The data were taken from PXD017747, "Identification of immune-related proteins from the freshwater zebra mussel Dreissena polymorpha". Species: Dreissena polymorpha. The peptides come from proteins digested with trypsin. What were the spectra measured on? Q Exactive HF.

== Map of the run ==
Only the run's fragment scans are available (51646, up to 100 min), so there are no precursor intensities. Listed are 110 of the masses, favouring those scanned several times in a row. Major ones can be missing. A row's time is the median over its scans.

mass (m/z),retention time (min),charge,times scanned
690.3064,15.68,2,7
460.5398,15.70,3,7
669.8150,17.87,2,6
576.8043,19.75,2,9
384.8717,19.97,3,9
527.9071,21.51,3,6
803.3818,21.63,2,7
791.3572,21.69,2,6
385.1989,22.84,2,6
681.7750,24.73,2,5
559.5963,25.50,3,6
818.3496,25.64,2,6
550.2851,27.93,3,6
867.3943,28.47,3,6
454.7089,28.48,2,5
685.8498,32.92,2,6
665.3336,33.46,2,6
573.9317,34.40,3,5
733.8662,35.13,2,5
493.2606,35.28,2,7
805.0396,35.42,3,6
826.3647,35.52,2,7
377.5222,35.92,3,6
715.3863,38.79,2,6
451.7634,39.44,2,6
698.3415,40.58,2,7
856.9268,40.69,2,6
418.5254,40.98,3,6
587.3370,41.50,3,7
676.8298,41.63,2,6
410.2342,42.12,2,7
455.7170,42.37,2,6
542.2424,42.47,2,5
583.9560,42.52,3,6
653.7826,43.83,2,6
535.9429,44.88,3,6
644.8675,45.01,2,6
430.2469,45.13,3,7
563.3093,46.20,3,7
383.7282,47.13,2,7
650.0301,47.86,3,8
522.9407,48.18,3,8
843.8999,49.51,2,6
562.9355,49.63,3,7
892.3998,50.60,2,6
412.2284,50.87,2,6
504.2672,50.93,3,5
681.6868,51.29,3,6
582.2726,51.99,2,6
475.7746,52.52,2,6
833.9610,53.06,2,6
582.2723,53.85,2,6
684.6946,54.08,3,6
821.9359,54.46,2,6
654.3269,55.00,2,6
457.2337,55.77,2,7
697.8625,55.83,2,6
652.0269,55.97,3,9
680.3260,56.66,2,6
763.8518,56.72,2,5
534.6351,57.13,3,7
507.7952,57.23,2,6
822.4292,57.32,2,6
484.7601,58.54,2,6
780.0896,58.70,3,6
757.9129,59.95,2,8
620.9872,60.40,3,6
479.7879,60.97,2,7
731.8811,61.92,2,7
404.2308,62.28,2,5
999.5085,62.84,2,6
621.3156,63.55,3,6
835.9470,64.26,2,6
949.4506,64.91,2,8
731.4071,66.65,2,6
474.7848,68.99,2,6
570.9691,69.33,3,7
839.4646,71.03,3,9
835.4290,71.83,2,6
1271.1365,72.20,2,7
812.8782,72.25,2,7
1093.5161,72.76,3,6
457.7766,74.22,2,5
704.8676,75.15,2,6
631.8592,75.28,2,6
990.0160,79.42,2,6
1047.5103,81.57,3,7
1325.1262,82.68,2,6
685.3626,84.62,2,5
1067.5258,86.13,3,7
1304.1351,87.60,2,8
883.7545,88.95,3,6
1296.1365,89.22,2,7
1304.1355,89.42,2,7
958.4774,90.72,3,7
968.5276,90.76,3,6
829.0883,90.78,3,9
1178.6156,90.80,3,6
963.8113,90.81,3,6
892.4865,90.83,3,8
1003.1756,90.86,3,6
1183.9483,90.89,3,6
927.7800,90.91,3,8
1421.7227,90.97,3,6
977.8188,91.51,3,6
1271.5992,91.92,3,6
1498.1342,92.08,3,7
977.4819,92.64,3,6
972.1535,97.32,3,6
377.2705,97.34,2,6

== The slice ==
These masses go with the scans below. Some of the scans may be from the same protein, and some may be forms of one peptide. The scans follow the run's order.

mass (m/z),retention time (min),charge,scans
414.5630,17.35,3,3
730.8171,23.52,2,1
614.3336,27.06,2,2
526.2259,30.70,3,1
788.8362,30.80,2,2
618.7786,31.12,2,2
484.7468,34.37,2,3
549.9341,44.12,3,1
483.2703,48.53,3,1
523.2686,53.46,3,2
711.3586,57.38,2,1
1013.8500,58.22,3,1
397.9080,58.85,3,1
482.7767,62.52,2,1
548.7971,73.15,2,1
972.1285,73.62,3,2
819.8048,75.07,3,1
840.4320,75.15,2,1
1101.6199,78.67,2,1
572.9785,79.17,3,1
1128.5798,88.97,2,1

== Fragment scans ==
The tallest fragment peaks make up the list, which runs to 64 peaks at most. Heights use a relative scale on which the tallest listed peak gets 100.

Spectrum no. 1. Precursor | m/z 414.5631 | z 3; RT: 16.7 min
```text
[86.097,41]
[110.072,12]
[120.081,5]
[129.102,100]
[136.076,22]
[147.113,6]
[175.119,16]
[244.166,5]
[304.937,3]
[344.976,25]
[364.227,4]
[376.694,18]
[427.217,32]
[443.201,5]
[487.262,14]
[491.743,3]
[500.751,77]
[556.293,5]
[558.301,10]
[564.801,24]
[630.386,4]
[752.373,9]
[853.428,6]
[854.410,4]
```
Peak labels: {"175.119": "y1", "487.262": "y4", "558.301": "y5", "752.373": "y6", "376.694": "y6++", "853.428": "y7", "427.217": "y7++", "500.751": "y8++", "564.801": "y9++", "491.743": "y8-H2O++", "443.201": "internal FTH[+57.0215]", "86.097": "imm L/I", "110.072": "imm H", "120.081": "imm F"}
First choice: LKFTH[+57.0215]APQSR [0.90]
Source protein: Uncharacterized protein (DPMN_121837, A0A9D4GQT9)

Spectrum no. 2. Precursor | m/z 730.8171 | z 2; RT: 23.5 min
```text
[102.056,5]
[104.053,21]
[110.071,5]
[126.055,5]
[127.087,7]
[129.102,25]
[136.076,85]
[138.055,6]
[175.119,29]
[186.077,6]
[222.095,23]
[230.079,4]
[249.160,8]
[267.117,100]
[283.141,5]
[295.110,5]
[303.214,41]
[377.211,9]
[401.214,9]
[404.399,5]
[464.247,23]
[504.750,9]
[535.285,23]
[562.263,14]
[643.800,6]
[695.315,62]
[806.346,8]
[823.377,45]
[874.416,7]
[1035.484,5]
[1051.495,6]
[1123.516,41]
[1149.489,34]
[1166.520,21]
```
Peak labels: no ion series assigned
First choice: not identified

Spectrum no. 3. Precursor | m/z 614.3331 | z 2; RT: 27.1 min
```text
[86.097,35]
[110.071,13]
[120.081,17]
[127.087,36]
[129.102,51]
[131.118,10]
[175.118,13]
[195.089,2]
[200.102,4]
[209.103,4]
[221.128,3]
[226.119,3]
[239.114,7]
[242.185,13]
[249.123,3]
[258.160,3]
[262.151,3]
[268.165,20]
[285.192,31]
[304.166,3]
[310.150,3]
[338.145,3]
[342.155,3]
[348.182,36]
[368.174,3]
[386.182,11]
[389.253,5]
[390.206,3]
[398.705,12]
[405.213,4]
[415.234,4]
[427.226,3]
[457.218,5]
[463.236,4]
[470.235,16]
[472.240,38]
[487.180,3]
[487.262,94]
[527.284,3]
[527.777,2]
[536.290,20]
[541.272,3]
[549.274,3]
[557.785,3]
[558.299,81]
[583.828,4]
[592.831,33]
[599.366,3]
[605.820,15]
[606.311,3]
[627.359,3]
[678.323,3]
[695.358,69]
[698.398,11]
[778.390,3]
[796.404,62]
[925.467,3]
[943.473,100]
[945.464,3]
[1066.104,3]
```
Against scan 1, the neutral mass is about 14.02 Da lighter. Recurring here: that scan's y1, y4 and y5. Shifted by that mass, divided by the ion's charge: scan 1's y9++ to 557.785.
Peak labels: {"175.118": "y1", "262.151": "y2", "390.206": "y3", "487.262": "y4", "558.299": "y5", "695.358": "y6", "348.182": "y6++", "796.404": "y7", "398.705": "y7++", "943.473": "y8", "472.240": "y8++", "557.785": "y9++", "285.192": "b2", "470.235": "y4-NH3", "541.272": "y5-NH3", "778.390": "y7-H2O", "925.467": "y8-H2O", "463.236": "y8-H2O++", "549.274": "y9-NH3++", "268.165": "b2-NH3", "415.234": "b3-NH3", "605.820": "prec-NH3++", "209.103": "internal HA", "221.128": "internal FT-CO", "226.119": "internal PQ", "239.114": "internal TH", "249.123": "internal FT", "310.150": "internal THA", "368.174": "internal FTH-H2O", "386.182": "internal FTH", "457.218": "internal FTHA", "86.097": "imm L/I", "110.071": "imm H", "120.081": "imm F"}
First choice: LK[+43.0058]FTHAPQSR [0.85] / [+43.0058]-LKFTHAPQSR [0.05]
Source protein: Uncharacterized protein (DPMN_121837, A0A9D4GQT9)

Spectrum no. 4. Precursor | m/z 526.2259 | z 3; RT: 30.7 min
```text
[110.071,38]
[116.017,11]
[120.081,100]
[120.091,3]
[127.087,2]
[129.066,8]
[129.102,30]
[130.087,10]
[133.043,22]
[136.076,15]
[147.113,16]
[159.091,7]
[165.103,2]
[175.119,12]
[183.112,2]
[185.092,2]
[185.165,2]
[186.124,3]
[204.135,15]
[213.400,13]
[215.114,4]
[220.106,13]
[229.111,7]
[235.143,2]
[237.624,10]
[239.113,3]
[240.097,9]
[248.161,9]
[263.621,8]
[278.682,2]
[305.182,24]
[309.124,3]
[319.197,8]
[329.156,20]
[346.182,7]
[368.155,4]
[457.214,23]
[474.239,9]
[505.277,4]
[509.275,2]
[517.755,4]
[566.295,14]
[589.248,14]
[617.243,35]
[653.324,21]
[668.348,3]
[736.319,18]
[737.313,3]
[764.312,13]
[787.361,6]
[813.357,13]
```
Peak labels: {"147.113": "y1", "204.135": "y2", "305.182": "y3", "509.275": "y5", "566.295": "y6", "653.324": "y7", "813.357": "y8", "329.156": "b3", "457.214": "b4", "229.111": "b4++", "617.243": "b5", "309.124": "b5++", "764.312": "b6", "129.102": "y1-H2O", "130.087": "y1-NH3", "186.124": "y2-H2O", "220.106": "b4-H2O++", "589.248": "a5", "736.319": "a6", "120.081": "imm F", "133.043": "imm C(cam)"}
First choice: RGDQC[+57.0215]FC[+57.0215]SGGFTGK [0.99]
Source protein: Uncharacterized protein (DPMN_121837, A0A9D4GQT9)

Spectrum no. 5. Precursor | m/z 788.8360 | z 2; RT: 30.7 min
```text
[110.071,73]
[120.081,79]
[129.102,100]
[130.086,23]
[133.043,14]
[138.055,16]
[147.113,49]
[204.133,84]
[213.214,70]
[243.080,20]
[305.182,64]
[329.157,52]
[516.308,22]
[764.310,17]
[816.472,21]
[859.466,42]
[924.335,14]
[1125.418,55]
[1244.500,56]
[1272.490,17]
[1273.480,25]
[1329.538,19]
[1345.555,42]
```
The same neutral mass as scan 4, in a different charge state and at about the same time. The peaks in common include scan 4's b3, b6, y1, y2 and y3.
Peak labels: {"147.113": "y1", "204.133": "y2", "305.182": "y3", "329.157": "b3", "764.310": "b6", "924.335": "b7", "1125.418": "b10", "1272.490": "b11", "129.102": "y1-H2O", "130.086": "y1-NH3", "1244.500": "a11", "120.081": "imm F", "133.043": "imm C(cam)"}
First choice: RGDQC[+57.0215]FC[+57.0215]SGGFTGK [0.99]
Source protein: Uncharacterized protein (DPMN_121837, A0A9D4GQT9)

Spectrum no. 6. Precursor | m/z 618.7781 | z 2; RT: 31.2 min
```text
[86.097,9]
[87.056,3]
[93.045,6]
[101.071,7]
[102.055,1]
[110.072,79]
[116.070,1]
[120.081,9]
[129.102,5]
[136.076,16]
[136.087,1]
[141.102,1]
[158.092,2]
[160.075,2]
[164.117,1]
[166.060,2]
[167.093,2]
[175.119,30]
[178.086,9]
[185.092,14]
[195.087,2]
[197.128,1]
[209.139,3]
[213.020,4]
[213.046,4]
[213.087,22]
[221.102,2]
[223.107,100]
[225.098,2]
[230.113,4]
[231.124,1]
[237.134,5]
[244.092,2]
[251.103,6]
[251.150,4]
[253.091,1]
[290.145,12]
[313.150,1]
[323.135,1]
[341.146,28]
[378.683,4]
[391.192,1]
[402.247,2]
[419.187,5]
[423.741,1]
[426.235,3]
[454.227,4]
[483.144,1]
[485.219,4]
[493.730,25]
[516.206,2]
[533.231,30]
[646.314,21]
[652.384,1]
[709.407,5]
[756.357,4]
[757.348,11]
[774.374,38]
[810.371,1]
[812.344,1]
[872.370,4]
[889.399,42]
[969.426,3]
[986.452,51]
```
Peak labels: {"175.119": "y1", "290.145": "y2", "419.187": "y3", "533.231": "y4", "646.314": "y5", "774.374": "y6", "889.399": "y7", "986.452": "y8", "493.730": "y8++", "251.103": "b2", "158.092": "y1-NH3", "516.206": "y4-NH3", "756.357": "y6-H2O", "757.348": "y6-NH3", "378.683": "y6-H2O++", "872.370": "y7-NH3", "969.426": "y8-NH3", "485.219": "y8-NH3++", "223.107": "a2", "185.092": "internal PD-CO", "213.087": "internal PD", "244.092": "internal DQ", "341.146": "internal PDQ", "454.227": "internal PDQI", "86.097": "imm L/I", "87.056": "imm N", "101.071": "imm Q", "102.055": "imm E", "136.076": "imm Y"}
First choice: SYPDQINEDR [0.99]
Source protein: Uncharacterized protein (DPMN_121837, A0A9D4GQT9)

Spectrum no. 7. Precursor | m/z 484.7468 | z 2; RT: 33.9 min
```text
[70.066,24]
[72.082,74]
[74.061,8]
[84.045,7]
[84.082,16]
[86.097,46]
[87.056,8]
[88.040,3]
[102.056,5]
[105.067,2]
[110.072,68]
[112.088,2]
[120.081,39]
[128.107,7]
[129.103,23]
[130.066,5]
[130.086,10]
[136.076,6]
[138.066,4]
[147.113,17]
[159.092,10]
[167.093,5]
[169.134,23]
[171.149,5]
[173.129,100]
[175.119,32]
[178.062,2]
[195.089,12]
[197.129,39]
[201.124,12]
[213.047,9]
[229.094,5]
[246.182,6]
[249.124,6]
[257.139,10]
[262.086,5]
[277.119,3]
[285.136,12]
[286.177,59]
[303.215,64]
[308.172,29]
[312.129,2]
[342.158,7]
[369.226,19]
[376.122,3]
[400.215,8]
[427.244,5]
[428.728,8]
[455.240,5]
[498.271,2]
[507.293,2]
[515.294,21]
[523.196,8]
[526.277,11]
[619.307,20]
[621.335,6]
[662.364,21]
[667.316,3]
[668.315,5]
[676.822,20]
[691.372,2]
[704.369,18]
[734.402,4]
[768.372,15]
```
Peak labels: {"147.113": "y1", "246.182": "y2", "507.293": "y4", "621.335": "y5", "768.372": "y6", "201.124": "b2", "129.103": "y1-H2O", "130.086": "y1-NH3", "704.369": "y6-CH4SO", "173.129": "a2", "523.196": "internal M[+15.9949]NNF", "72.082": "imm V", "84.082": "imm K-NH3", "86.097": "imm L/I", "87.056": "imm N", "120.081": "imm F"}
First choice: SIM[+15.9949]NNFVK [0.99]
Source protein: Uncharacterized protein (DPMN_128618, A0A9D4H3H2)

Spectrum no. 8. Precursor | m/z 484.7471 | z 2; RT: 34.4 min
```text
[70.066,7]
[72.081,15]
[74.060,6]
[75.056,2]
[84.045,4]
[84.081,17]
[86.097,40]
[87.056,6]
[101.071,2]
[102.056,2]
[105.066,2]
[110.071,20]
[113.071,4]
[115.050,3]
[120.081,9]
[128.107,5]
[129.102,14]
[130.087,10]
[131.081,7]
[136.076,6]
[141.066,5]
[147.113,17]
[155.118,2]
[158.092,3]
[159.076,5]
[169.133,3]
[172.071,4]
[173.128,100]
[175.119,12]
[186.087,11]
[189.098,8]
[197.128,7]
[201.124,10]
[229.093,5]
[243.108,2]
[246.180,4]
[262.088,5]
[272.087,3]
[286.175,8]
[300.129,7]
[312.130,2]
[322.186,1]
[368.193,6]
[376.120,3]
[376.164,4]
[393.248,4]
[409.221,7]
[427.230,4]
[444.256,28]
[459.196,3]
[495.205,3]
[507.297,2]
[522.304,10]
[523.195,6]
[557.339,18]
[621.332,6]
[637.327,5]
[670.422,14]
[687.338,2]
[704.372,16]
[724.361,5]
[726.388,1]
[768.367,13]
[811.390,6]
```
Same precursor as scan 7 and at about the same time. Recurring here: scan 7's b2, y1, y2, y4, y5 and y6.
Peak labels: {"147.113": "y1", "246.180": "y2", "393.248": "y3", "507.297": "y4", "621.332": "y5", "768.367": "y6", "201.124": "b2", "129.102": "y1-H2O", "130.087": "y1-NH3", "704.372": "y6-CH4SO", "173.128": "a2", "229.093": "internal NN", "523.195": "internal M[+15.9949]NNF", "72.081": "imm V", "84.081": "imm K-NH3", "86.097": "imm L/I", "87.056": "imm N", "120.081": "imm F"}
First choice: SIM[+15.9949]NNFVK [0.99]
Source protein: Uncharacterized protein (DPMN_128618, A0A9D4H3H2)
Likely co-fragmented peptide: GGGQIIPTAR [z=2] - b2 115.050, b3 172.071, y1 175.119, b4 300.129, y4 444.256, y5 557.339, y6 670.422

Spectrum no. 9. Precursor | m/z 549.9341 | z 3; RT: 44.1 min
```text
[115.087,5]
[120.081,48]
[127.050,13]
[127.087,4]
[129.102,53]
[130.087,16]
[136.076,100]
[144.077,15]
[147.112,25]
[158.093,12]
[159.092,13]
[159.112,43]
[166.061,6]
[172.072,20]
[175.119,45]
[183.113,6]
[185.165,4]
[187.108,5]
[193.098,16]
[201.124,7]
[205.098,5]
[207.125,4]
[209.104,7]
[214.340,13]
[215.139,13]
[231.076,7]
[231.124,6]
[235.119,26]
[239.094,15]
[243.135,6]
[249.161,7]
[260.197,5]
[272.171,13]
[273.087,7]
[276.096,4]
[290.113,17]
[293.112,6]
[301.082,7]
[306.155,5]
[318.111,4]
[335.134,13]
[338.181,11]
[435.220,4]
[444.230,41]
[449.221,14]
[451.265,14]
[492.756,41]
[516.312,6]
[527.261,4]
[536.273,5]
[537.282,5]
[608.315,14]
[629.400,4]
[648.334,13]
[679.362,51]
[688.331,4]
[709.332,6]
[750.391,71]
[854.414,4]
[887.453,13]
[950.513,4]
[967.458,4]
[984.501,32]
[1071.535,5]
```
Peak labels: {"175.119": "y1", "537.282": "y4", "608.315": "y5", "679.362": "y6", "750.391": "y7", "887.453": "y8", "444.230": "y8++", "984.501": "y9", "492.756": "y9++", "1071.535": "y10", "536.273": "y10++", "172.072": "b2", "335.134": "b3", "158.093": "y1-NH3", "435.220": "y8-H2O++", "527.261": "y10-H2O++", "648.334": "y12-H2O++", "318.111": "b3-NH3", "144.077": "a2", "183.113": "internal LS-H2O", "201.124": "internal LS", "207.125": "internal PH-CO", "209.104": "internal HA", "215.139": "internal EL-CO", "235.119": "internal PH", "243.135": "internal EL", "293.112": "internal YE", "306.155": "internal PHA", "120.081": "imm F", "136.076": "imm Y"}
First choice: NGYELSPHAAANFTR [0.99]
Source protein: Proteasome subunit beta (DPMN_022449, A0A9D4NQJ9)

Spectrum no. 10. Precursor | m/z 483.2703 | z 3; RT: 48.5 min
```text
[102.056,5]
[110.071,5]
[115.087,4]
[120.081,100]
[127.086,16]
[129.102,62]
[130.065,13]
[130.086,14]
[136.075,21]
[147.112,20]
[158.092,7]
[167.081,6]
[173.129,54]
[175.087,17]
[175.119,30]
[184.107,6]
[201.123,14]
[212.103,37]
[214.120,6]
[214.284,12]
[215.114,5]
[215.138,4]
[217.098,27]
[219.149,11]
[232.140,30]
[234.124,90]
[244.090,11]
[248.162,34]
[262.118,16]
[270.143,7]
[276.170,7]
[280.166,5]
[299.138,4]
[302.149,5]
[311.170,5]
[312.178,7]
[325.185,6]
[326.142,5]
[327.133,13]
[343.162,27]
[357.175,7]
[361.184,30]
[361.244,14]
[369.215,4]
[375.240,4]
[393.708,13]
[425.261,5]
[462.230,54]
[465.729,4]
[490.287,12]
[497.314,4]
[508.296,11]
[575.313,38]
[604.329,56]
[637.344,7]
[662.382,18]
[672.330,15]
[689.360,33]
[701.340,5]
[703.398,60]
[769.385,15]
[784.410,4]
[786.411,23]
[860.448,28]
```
Peak labels: {"175.119": "y1", "232.140": "y2", "361.184": "y3", "462.230": "y4", "575.313": "y5", "689.360": "y6", "786.411": "y7", "393.708": "y7++", "276.170": "b2", "375.240": "b3", "662.382": "b6", "637.344": "b12++", "158.092": "y1-NH3", "215.114": "y2-NH3", "672.330": "y6-NH3", "769.385": "y7-NH3", "311.170": "internal VPN", "325.185": "internal PNL", "102.056": "imm E", "120.081": "imm F"}
First choice: FKVTSVPNLTEGR [0.98]
Source protein: Uncharacterized protein (DPMN_121837, A0A9D4GQT9)

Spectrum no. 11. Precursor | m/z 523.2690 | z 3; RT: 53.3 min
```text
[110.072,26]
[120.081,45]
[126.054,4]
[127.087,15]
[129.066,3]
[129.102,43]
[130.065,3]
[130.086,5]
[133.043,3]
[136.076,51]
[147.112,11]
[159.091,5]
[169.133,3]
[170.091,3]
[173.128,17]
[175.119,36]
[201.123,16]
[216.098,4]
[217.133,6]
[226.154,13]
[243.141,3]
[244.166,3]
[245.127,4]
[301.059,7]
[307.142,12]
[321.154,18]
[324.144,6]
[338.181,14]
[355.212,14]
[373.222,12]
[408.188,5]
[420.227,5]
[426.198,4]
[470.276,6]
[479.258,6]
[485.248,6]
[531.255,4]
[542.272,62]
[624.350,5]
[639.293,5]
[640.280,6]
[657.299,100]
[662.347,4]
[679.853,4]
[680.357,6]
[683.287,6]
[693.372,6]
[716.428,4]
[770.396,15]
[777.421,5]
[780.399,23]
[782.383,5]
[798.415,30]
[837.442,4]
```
Peak labels: no ion series assigned
First choice: none found

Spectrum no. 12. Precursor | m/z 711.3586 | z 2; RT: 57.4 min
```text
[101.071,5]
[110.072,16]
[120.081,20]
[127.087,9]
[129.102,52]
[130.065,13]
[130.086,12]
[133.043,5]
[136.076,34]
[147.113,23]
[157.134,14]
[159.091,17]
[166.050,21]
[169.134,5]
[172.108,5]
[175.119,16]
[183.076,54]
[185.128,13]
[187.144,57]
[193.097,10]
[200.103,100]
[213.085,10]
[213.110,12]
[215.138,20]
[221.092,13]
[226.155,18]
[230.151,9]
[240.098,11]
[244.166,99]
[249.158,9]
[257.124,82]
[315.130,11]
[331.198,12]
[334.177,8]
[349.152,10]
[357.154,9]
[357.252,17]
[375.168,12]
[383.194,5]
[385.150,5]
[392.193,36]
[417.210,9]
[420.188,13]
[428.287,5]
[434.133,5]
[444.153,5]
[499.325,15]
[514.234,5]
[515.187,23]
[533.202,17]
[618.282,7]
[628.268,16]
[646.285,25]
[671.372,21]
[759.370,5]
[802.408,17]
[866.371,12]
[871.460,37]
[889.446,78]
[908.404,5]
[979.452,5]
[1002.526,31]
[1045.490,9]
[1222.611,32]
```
Peak labels: {"147.113": "y1", "244.166": "y2", "357.252": "y3", "428.287": "y4", "499.325": "y5", "671.372": "y7", "802.408": "y8", "889.446": "y9", "1002.526": "y10", "1222.611": "y12", "200.103": "b2", "257.124": "b3", "420.188": "b4", "129.102": "y1-H2O", "130.086": "y1-NH3", "226.155": "y2-H2O", "183.076": "b2-NH3", "240.098": "b3-NH3", "172.108": "a2", "392.193": "a4", "157.134": "internal AL-CO", "185.128": "internal AL", "193.097": "internal GY-CO", "221.092": "internal GY", "315.130": "internal GDAA", "334.177": "internal GYI", "349.152": "internal QGY", "101.071": "imm Q", "136.076": "imm Y"}
First choice: AQGYISMGDAALPK [0.99]
Source protein: Uncharacterized protein (DPMN_121837, A0A9D4GQT9)

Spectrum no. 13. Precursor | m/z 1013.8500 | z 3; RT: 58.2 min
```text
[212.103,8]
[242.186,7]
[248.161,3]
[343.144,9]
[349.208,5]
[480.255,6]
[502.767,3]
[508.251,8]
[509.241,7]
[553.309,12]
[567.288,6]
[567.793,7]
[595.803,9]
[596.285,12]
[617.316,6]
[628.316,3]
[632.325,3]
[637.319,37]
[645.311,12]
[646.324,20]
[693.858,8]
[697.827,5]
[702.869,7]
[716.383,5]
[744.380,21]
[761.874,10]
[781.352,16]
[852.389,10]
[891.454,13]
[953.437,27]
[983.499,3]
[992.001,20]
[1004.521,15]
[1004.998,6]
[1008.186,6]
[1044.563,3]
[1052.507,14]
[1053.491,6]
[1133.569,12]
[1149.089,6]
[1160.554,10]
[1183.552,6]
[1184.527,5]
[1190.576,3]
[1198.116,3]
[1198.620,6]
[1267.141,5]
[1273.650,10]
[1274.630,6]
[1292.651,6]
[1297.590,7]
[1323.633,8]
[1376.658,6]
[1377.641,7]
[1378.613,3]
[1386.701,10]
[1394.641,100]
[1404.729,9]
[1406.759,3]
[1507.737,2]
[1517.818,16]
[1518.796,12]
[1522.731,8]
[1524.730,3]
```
Peak labels: {"852.389": "y8", "953.437": "y9", "1052.507": "y10", "1183.552": "y11", "1297.590": "y12", "1394.641": "y13", "697.827": "y13++", "1522.731": "y14", "761.874": "y14++", "1198.116": "y22++", "508.251": "b5", "645.311": "b6", "744.380": "b7", "891.454": "b8", "1004.521": "b9", "502.767": "b9++", "1133.569": "b10", "567.288": "b10++", "1190.576": "b11", "595.803": "b11++", "646.324": "b12++", "1404.729": "b13", "702.869": "b13++", "1517.818": "b14", "1376.658": "y13-H2O", "1377.641": "y13-NH3", "1273.650": "b12-H2O", "637.319": "b12-H2O++", "1386.701": "b13-H2O", "693.858": "b13-H2O++", "480.255": "a5", "617.316": "a6", "716.383": "a7", "1008.186": "prec-NH3+++", "212.103": "internal PN", "242.186": "internal LK", "343.144": "internal PNM", "567.793": "b10++ isotope", "1198.620": "y22++ isotope"}
First choice: ALADHHVFLEGTLLKPNMVTSGQSCSRK [0.99]
Source protein: Fructose-bisphosphate aldolase (DPMN_014595, A0A9D4N9G8)

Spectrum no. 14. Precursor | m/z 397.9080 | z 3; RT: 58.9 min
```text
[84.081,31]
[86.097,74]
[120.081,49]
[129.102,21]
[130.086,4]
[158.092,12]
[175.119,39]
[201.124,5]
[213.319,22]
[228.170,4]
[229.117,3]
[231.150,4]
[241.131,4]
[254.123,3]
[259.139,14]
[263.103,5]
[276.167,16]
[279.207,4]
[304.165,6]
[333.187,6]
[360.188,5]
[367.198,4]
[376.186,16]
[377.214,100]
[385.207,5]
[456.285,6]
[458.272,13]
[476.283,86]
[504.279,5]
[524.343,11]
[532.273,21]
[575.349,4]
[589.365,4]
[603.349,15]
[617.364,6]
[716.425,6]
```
Peak labels: {"175.119": "y1", "276.167": "y2", "377.214": "y3", "476.283": "y4", "589.365": "y5", "228.170": "b2", "456.285": "b4", "603.349": "b5", "716.425": "b6", "158.092": "y1-NH3", "259.139": "y2-NH3", "360.188": "y3-NH3", "458.272": "y4-H2O", "201.124": "internal VT", "229.117": "internal LD", "263.103": "internal DF", "376.186": "internal LDF", "504.279": "internal KLDF", "84.081": "imm K-NH3", "86.097": "imm L/I", "120.081": "imm F"}
First choice: VKLDFLVTTR [0.98]
Source protein: Uncharacterized protein (DPMN_121837, A0A9D4GQT9)

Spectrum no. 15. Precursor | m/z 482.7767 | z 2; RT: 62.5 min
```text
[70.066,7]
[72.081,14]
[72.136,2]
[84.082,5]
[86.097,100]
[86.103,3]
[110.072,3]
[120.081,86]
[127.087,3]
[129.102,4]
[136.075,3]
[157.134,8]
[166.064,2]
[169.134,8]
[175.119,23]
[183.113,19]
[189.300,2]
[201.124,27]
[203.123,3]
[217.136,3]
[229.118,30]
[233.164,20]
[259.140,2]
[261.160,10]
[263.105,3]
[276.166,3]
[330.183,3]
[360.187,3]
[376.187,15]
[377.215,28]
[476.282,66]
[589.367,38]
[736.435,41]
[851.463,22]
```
Against scan 14, the neutral mass is about 227.16 Da lighter. Shared peaks include that scan's y1, y2, y3, y4 and y5. Shifted by that mass: that scan's b4 to 229.118 (b2 here), b5 to 376.187 (b3 here).
Peak labels: {"175.119": "y1", "276.166": "y2", "377.215": "y3", "476.282": "y4", "589.367": "y5", "736.435": "y6", "851.463": "y7", "229.118": "b2", "376.187": "b3", "259.140": "y2-NH3", "360.187": "y3-NH3", "201.124": "a2", "233.164": "internal FL-CO", "261.160": "internal FL", "263.105": "internal DF", "72.081": "imm V", "86.097": "imm L/I", "120.081": "imm F"}
First choice: LDFLVTTR [0.99]
Source protein: Uncharacterized protein (DPMN_121837, A0A9D4GQT9)

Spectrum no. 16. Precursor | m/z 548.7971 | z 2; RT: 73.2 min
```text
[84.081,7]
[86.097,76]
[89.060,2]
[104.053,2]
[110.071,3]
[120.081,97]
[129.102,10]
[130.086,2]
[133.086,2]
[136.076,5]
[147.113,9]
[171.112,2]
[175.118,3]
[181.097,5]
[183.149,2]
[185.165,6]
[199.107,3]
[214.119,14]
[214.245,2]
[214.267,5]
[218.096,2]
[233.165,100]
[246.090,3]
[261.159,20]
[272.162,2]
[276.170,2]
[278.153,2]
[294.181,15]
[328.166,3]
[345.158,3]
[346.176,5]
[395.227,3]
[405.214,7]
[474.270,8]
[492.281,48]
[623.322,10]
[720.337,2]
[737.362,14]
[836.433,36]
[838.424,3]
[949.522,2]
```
Peak labels: {"147.113": "y1", "294.181": "y2", "395.227": "y3", "492.281": "y4", "623.322": "y5", "737.362": "y6", "836.433": "y7", "949.522": "y8", "261.159": "b2", "474.270": "b4", "129.102": "y1-H2O", "130.086": "y1-NH3", "276.170": "y2-H2O", "720.337": "y6-NH3", "233.165": "a2", "171.112": "internal PT-CO", "181.097": "internal PT-H2O", "199.107": "internal PT", "214.119": "internal VN", "218.096": "internal NM-CO", "246.090": "internal NM", "328.166": "internal PTF-H2O", "345.158": "internal VNM", "346.176": "internal PTF", "84.081": "imm K-NH3", "86.097": "imm L/I", "104.053": "imm M", "120.081": "imm F"}
First choice: FIVNMPTFK [0.99]
Source protein: Proteasome subunit beta (DPMN_022449, A0A9D4NQJ9)

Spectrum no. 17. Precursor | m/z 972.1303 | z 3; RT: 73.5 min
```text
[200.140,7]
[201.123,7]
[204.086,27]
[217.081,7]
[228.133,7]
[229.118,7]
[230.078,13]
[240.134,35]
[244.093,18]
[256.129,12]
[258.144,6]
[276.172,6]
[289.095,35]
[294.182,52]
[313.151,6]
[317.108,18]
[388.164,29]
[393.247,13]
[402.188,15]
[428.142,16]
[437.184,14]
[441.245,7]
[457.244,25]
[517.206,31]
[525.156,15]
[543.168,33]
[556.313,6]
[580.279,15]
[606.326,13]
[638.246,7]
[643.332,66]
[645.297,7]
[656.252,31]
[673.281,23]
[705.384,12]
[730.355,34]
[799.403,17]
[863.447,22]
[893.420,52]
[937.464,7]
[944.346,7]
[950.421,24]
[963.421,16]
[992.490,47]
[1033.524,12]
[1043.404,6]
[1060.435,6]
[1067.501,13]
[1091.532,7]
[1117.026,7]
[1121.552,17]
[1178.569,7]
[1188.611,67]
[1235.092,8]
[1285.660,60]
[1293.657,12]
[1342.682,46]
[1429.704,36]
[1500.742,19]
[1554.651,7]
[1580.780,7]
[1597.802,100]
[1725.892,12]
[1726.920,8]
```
Peak labels: {"294.182": "y2", "457.244": "y3", "643.332": "y4", "730.355": "y5", "893.420": "y6", "992.490": "y7", "1188.611": "y9", "1285.660": "y10", "1342.682": "y11", "1429.704": "y12", "1500.742": "y13", "1597.802": "y14", "799.403": "y14++", "1725.892": "y15", "863.447": "y15++", "1121.552": "y19++", "244.093": "b3", "673.281": "b7", "1060.435": "b10", "276.172": "y2-H2O", "1580.780": "y14-NH3", "428.142": "b5-H2O", "543.168": "b6-NH3", "656.252": "b7-NH3", "944.346": "b9-NH3", "1043.404": "b10-NH3", "200.140": "internal NL-CO", "201.123": "internal VE-CO", "217.081": "internal ES", "228.133": "internal NL", "229.118": "internal VE", "230.078": "internal DN", "240.134": "internal EK-H2O", "256.129": "internal PAS", "258.144": "internal EK", "289.095": "internal C[+57.0215]Q", "313.151": "internal PASG", "317.108": "internal SDN", "388.164": "internal NLC[+57.0215]", "393.247": "internal PPVV", "437.184": "internal YSW", "517.206": "internal C[+57.0215]QVE", "556.313": "internal PPVVY"}
First choice: GGESDNLC[+57.0215]QVEKPASGPPVVYSWYFK [0.99]
Source protein: Uncharacterized protein (DPMN_121837, A0A9D4GQT9)

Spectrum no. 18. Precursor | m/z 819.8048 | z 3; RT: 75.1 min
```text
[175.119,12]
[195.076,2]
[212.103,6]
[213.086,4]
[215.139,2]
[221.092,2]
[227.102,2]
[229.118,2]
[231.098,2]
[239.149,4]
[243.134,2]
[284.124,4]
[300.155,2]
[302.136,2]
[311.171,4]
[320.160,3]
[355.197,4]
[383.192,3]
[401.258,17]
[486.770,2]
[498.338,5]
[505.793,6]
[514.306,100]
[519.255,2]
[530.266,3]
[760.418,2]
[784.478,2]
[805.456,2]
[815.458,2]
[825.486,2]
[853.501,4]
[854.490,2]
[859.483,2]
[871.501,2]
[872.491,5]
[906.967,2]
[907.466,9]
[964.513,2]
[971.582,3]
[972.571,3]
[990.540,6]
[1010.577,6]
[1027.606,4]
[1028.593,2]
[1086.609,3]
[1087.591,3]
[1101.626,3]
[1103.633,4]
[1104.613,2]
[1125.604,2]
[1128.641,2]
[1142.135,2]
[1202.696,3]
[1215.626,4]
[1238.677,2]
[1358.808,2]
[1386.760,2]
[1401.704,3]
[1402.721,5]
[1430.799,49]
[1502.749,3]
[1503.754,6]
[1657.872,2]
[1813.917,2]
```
Peak labels: {"175.119": "y1", "498.338": "y4", "401.258": "y6++", "1027.606": "y8", "514.306": "y8++", "1101.626": "y19++", "990.540": "b9", "1103.633": "b10", "1202.696": "b11", "1430.799": "b13", "1142.135": "b20++", "784.478": "y6-NH3", "1010.577": "y8-NH3", "505.793": "y8-NH3++", "1125.604": "y9-NH3", "1238.677": "y10-NH3", "239.149": "b2-NH3", "530.266": "b4-NH3", "486.770": "b9-H2O++", "1086.609": "b10-NH3", "213.086": "internal DP", "215.139": "internal LT", "227.102": "internal PE", "229.118": "internal ID"}
First choice: VRYQLTGTALVIDPEFRPLLR [0.90]
Source protein: Uncharacterized protein (DPMN_128618, A0A9D4H3H2)

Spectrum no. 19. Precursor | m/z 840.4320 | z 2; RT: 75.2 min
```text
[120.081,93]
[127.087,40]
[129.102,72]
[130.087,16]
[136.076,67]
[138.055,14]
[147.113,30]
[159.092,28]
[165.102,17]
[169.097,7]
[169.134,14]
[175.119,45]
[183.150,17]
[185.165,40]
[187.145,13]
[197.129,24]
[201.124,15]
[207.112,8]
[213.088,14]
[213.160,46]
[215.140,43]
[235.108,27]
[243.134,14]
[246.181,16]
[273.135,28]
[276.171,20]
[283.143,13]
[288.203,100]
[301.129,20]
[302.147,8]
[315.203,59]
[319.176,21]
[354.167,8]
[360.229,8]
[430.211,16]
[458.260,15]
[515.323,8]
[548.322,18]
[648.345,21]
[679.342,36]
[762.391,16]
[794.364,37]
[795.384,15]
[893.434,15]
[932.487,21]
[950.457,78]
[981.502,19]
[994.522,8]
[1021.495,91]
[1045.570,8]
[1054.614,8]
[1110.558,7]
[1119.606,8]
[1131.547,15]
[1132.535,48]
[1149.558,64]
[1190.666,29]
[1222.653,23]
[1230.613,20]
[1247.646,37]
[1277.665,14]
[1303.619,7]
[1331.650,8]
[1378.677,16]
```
Peak labels: {"147.113": "y1", "315.203": "y3", "515.323": "y5", "1230.613": "y12", "1331.650": "y13", "235.108": "b2", "129.102": "y1-H2O", "130.087": "y1-NH3", "201.124": "y2-NH3", "207.112": "a2", "120.081": "imm F", "159.092": "imm W"}
First choice: FSLTGGNWDSVSLPAK selected as M+1 [0.75] / none of these [0.25]
Source protein: Ribosomal protein S6 kinase (DPMN_046043, A0A9D4I1X2), if the peptide is right

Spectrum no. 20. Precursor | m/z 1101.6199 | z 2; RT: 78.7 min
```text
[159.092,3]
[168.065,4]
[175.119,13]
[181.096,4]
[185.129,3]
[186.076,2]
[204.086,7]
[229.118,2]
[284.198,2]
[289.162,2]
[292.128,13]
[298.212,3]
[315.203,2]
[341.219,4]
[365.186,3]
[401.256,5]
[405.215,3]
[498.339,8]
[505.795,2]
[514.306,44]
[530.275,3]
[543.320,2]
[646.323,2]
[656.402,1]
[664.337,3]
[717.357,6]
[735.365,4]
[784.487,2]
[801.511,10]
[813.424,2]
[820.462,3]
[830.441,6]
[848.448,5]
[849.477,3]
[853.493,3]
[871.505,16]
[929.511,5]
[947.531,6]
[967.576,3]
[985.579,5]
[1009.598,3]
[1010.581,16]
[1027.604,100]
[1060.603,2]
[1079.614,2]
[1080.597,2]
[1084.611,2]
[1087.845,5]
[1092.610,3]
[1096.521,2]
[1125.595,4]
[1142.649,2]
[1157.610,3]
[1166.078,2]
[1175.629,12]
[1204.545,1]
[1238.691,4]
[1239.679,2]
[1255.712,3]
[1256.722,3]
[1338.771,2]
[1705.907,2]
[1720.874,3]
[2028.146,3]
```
Relative to scan 18, this peptide measures about 255.17 Da lighter. The peaks in common include scan 18's y1, y4 and y8. Moved by the same mass: that scan's b9 to 735.365 (b7 here), b10 to 848.448 (b8 here), b11 to 947.531 (b9 here), b13 to 1175.629 (b11 here).
Peak labels: {"175.119": "y1", "498.339": "y4", "801.511": "y6", "1027.604": "y8", "1255.712": "y10", "292.128": "b2", "405.215": "b3", "664.337": "b6", "735.365": "b7", "848.448": "b8", "947.531": "b9", "1060.603": "b10", "1175.629": "b11", "784.487": "y6-NH3", "1009.598": "y8-H2O", "1010.581": "y8-NH3", "1125.595": "y9-NH3", "1238.691": "y10-NH3", "646.323": "b6-H2O", "717.357": "b7-H2O", "830.441": "b8-H2O", "929.511": "b9-H2O", "1157.610": "b11-H2O", "1092.610": "prec-H2O++", "185.129": "internal AL", "229.118": "internal ID", "284.198": "internal ALV", "530.275": "internal PEFR", "1256.722": "y10 isotope"}
First choice: YQLTGTALVIDPEFRPLLR [0.99]
Source protein: Uncharacterized protein (DPMN_128618, A0A9D4H3H2)

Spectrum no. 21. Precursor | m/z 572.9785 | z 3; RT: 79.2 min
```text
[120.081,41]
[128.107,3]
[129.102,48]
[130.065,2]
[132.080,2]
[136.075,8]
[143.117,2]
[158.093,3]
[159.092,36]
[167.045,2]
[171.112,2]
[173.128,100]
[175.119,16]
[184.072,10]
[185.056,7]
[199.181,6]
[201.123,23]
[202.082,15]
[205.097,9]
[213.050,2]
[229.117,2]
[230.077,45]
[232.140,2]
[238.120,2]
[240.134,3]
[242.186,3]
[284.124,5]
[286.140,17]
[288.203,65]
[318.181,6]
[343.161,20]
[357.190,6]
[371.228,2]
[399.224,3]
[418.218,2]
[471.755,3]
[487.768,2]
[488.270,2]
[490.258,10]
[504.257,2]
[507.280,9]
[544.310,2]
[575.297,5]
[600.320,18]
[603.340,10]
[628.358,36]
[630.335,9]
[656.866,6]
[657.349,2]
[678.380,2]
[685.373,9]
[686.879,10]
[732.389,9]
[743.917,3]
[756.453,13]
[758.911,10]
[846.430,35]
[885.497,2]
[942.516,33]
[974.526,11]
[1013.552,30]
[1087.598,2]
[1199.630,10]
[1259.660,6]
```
Peak labels: {"175.119": "y1", "232.140": "y2", "418.218": "y3", "628.358": "y5", "756.453": "y6", "885.497": "y7", "942.516": "y8", "1013.552": "y9", "507.280": "y9++", "1199.630": "y10", "600.320": "y10++", "656.866": "y11++", "685.373": "y12++", "758.911": "y13++", "201.123": "b2", "158.093": "y1-NH3", "173.128": "a2", "143.117": "internal GL-CO", "171.112": "internal GL", "205.097": "internal FG", "318.181": "internal LFG", "357.190": "internal GLW", "504.257": "internal FGLW", "120.081": "imm F", "159.092": "imm W"}
First choice: SLFGLWAGEKPLWGR [0.99]
Source protein: SCP domain-containing protein (DPMN_187403, A0A9D4DN97)

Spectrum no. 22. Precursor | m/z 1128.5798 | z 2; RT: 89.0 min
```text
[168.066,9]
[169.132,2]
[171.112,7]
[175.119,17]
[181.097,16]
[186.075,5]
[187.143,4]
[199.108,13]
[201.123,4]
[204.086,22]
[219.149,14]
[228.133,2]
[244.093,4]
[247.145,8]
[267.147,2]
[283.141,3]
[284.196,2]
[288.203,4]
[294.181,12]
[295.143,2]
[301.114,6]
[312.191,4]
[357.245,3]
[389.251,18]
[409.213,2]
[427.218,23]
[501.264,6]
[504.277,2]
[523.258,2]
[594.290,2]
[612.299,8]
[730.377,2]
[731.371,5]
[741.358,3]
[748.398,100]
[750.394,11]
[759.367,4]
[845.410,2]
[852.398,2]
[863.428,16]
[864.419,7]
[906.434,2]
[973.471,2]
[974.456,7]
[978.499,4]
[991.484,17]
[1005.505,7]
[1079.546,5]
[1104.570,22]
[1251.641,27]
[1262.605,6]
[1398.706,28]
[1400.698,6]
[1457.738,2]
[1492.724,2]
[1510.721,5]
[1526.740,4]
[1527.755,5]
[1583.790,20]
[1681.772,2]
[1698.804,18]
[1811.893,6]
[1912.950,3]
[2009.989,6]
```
Peak labels: {"175.119": "y1", "288.203": "y2", "389.251": "y3", "504.277": "y4", "748.398": "y6", "863.428": "y7", "991.484": "y8", "1104.570": "y9", "1251.641": "y10", "1398.706": "y11", "1583.790": "y13", "1698.804": "y14", "1811.893": "y15", "1912.950": "y16", "2009.989": "y17", "247.145": "b2", "730.377": "b7", "1005.505": "b9", "731.371": "y6-NH3", "845.410": "y7-H2O", "973.471": "y8-H2O", "974.456": "y8-NH3", "1681.772": "y14-NH3", "219.149": "a2", "171.112": "internal PT-CO", "181.097": "internal PT-H2O", "199.108": "internal PT", "244.093": "internal QD", "267.147": "internal FF-CO", "294.181": "internal PTI-H2O", "295.143": "internal FF", "301.114": "internal DGQ", "312.191": "internal PTI", "427.218": "internal PTID", "612.299": "internal PTIDGQ"}
First choice: FVPTIDGQFFLQDPFDTLR [0.90]
Source protein: Carboxylic ester hydrolase (DPMN_011865, A0A9D4N4U1)

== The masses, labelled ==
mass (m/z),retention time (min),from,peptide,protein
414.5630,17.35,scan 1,LKFTH[+57.0215]APQSR,Uncharacterized protein (A0A9D4GQT9)
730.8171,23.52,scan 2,unknown,-
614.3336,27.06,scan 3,LK[+43.0058]FTHAPQSR (site uncertain),Uncharacterized protein (A0A9D4GQT9)
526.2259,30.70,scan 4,RGDQC[+57.0215]FC[+57.0215]SGGFTGK,Uncharacterized protein (A0A9D4GQT9)
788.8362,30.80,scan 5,RGDQC[+57.0215]FC[+57.0215]SGGFTGK,Uncharacterized protein (A0A9D4GQT9)
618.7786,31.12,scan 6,SYPDQINEDR,Uncharacterized protein (A0A9D4GQT9)
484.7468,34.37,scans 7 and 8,SIM[+15.9949]NNFVK,Uncharacterized protein (A0A9D4H3H2)
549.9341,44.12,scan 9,NGYELSPHAAANFTR,Proteasome subunit beta (A0A9D4NQJ9)
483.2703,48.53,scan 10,FKVTSVPNLTEGR,Uncharacterized protein (A0A9D4GQT9)
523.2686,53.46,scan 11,unknown,-
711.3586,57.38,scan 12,AQGYISMGDAALPK,Uncharacterized protein (A0A9D4GQT9)
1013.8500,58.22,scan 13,ALADHHVFLEGTLLKPNMVTSGQSCSRK,Fructose-bisphosphate aldolase (A0A9D4N9G8)
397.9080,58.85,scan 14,VKLDFLVTTR,Uncharacterized protein (A0A9D4GQT9)
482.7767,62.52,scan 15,LDFLVTTR,Uncharacterized protein (A0A9D4GQT9)
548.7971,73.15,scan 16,FIVNMPTFK,Proteasome subunit beta (A0A9D4NQJ9)
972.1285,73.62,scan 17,GGESDNLC[+57.0215]QVEKPASGPPVVYSWYFK,Uncharacterized protein (A0A9D4GQT9)
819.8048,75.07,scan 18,VRYQLTGTALVIDPEFRPLLR,Uncharacterized protein (A0A9D4H3H2)
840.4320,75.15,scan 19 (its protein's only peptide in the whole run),FSLTGGNWDSVSLPAK selected as M+1 (uncertain),"Ribosomal protein S6 kinase (A0A9D4I1X2), if the peptide is right (rests on one peptide)"
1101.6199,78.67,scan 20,YQLTGTALVIDPEFRPLLR,Uncharacterized protein (A0A9D4H3H2)
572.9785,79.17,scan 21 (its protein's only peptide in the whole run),SLFGLWAGEKPLWGR,SCP domain-containing protein (A0A9D4DN97) (rests on one peptide)
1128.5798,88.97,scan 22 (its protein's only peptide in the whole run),FVPTIDGQFFLQDPFDTLR,Carboxylic ester hydrolase (A0A9D4N4U1) (rests on one peptide)

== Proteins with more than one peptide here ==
- Scans 1, 3, 4, 5, 6, 10, 12, 14, 15 and 17: 8 peptides of Uncharacterized protein (DPMN_121837, A0A9D4GQT9). These scans cover residues 81-93, 274-287, 448-457, 668-677, 890-899, 904-929 and 1097-1110 of its 1121 residues.
- Scans 7, 8, 18 and 20: 3 peptides of Uncharacterized protein (DPMN_128618, A0A9D4H3H2). These scans cover residues 45-73 of its 83 residues.
- Scans 9 and 16: 2 peptides of Proteasome subunit beta (DPMN_022449, A0A9D4NQJ9). These scans cover residues 71-85 and 171-179 of its 201 residues.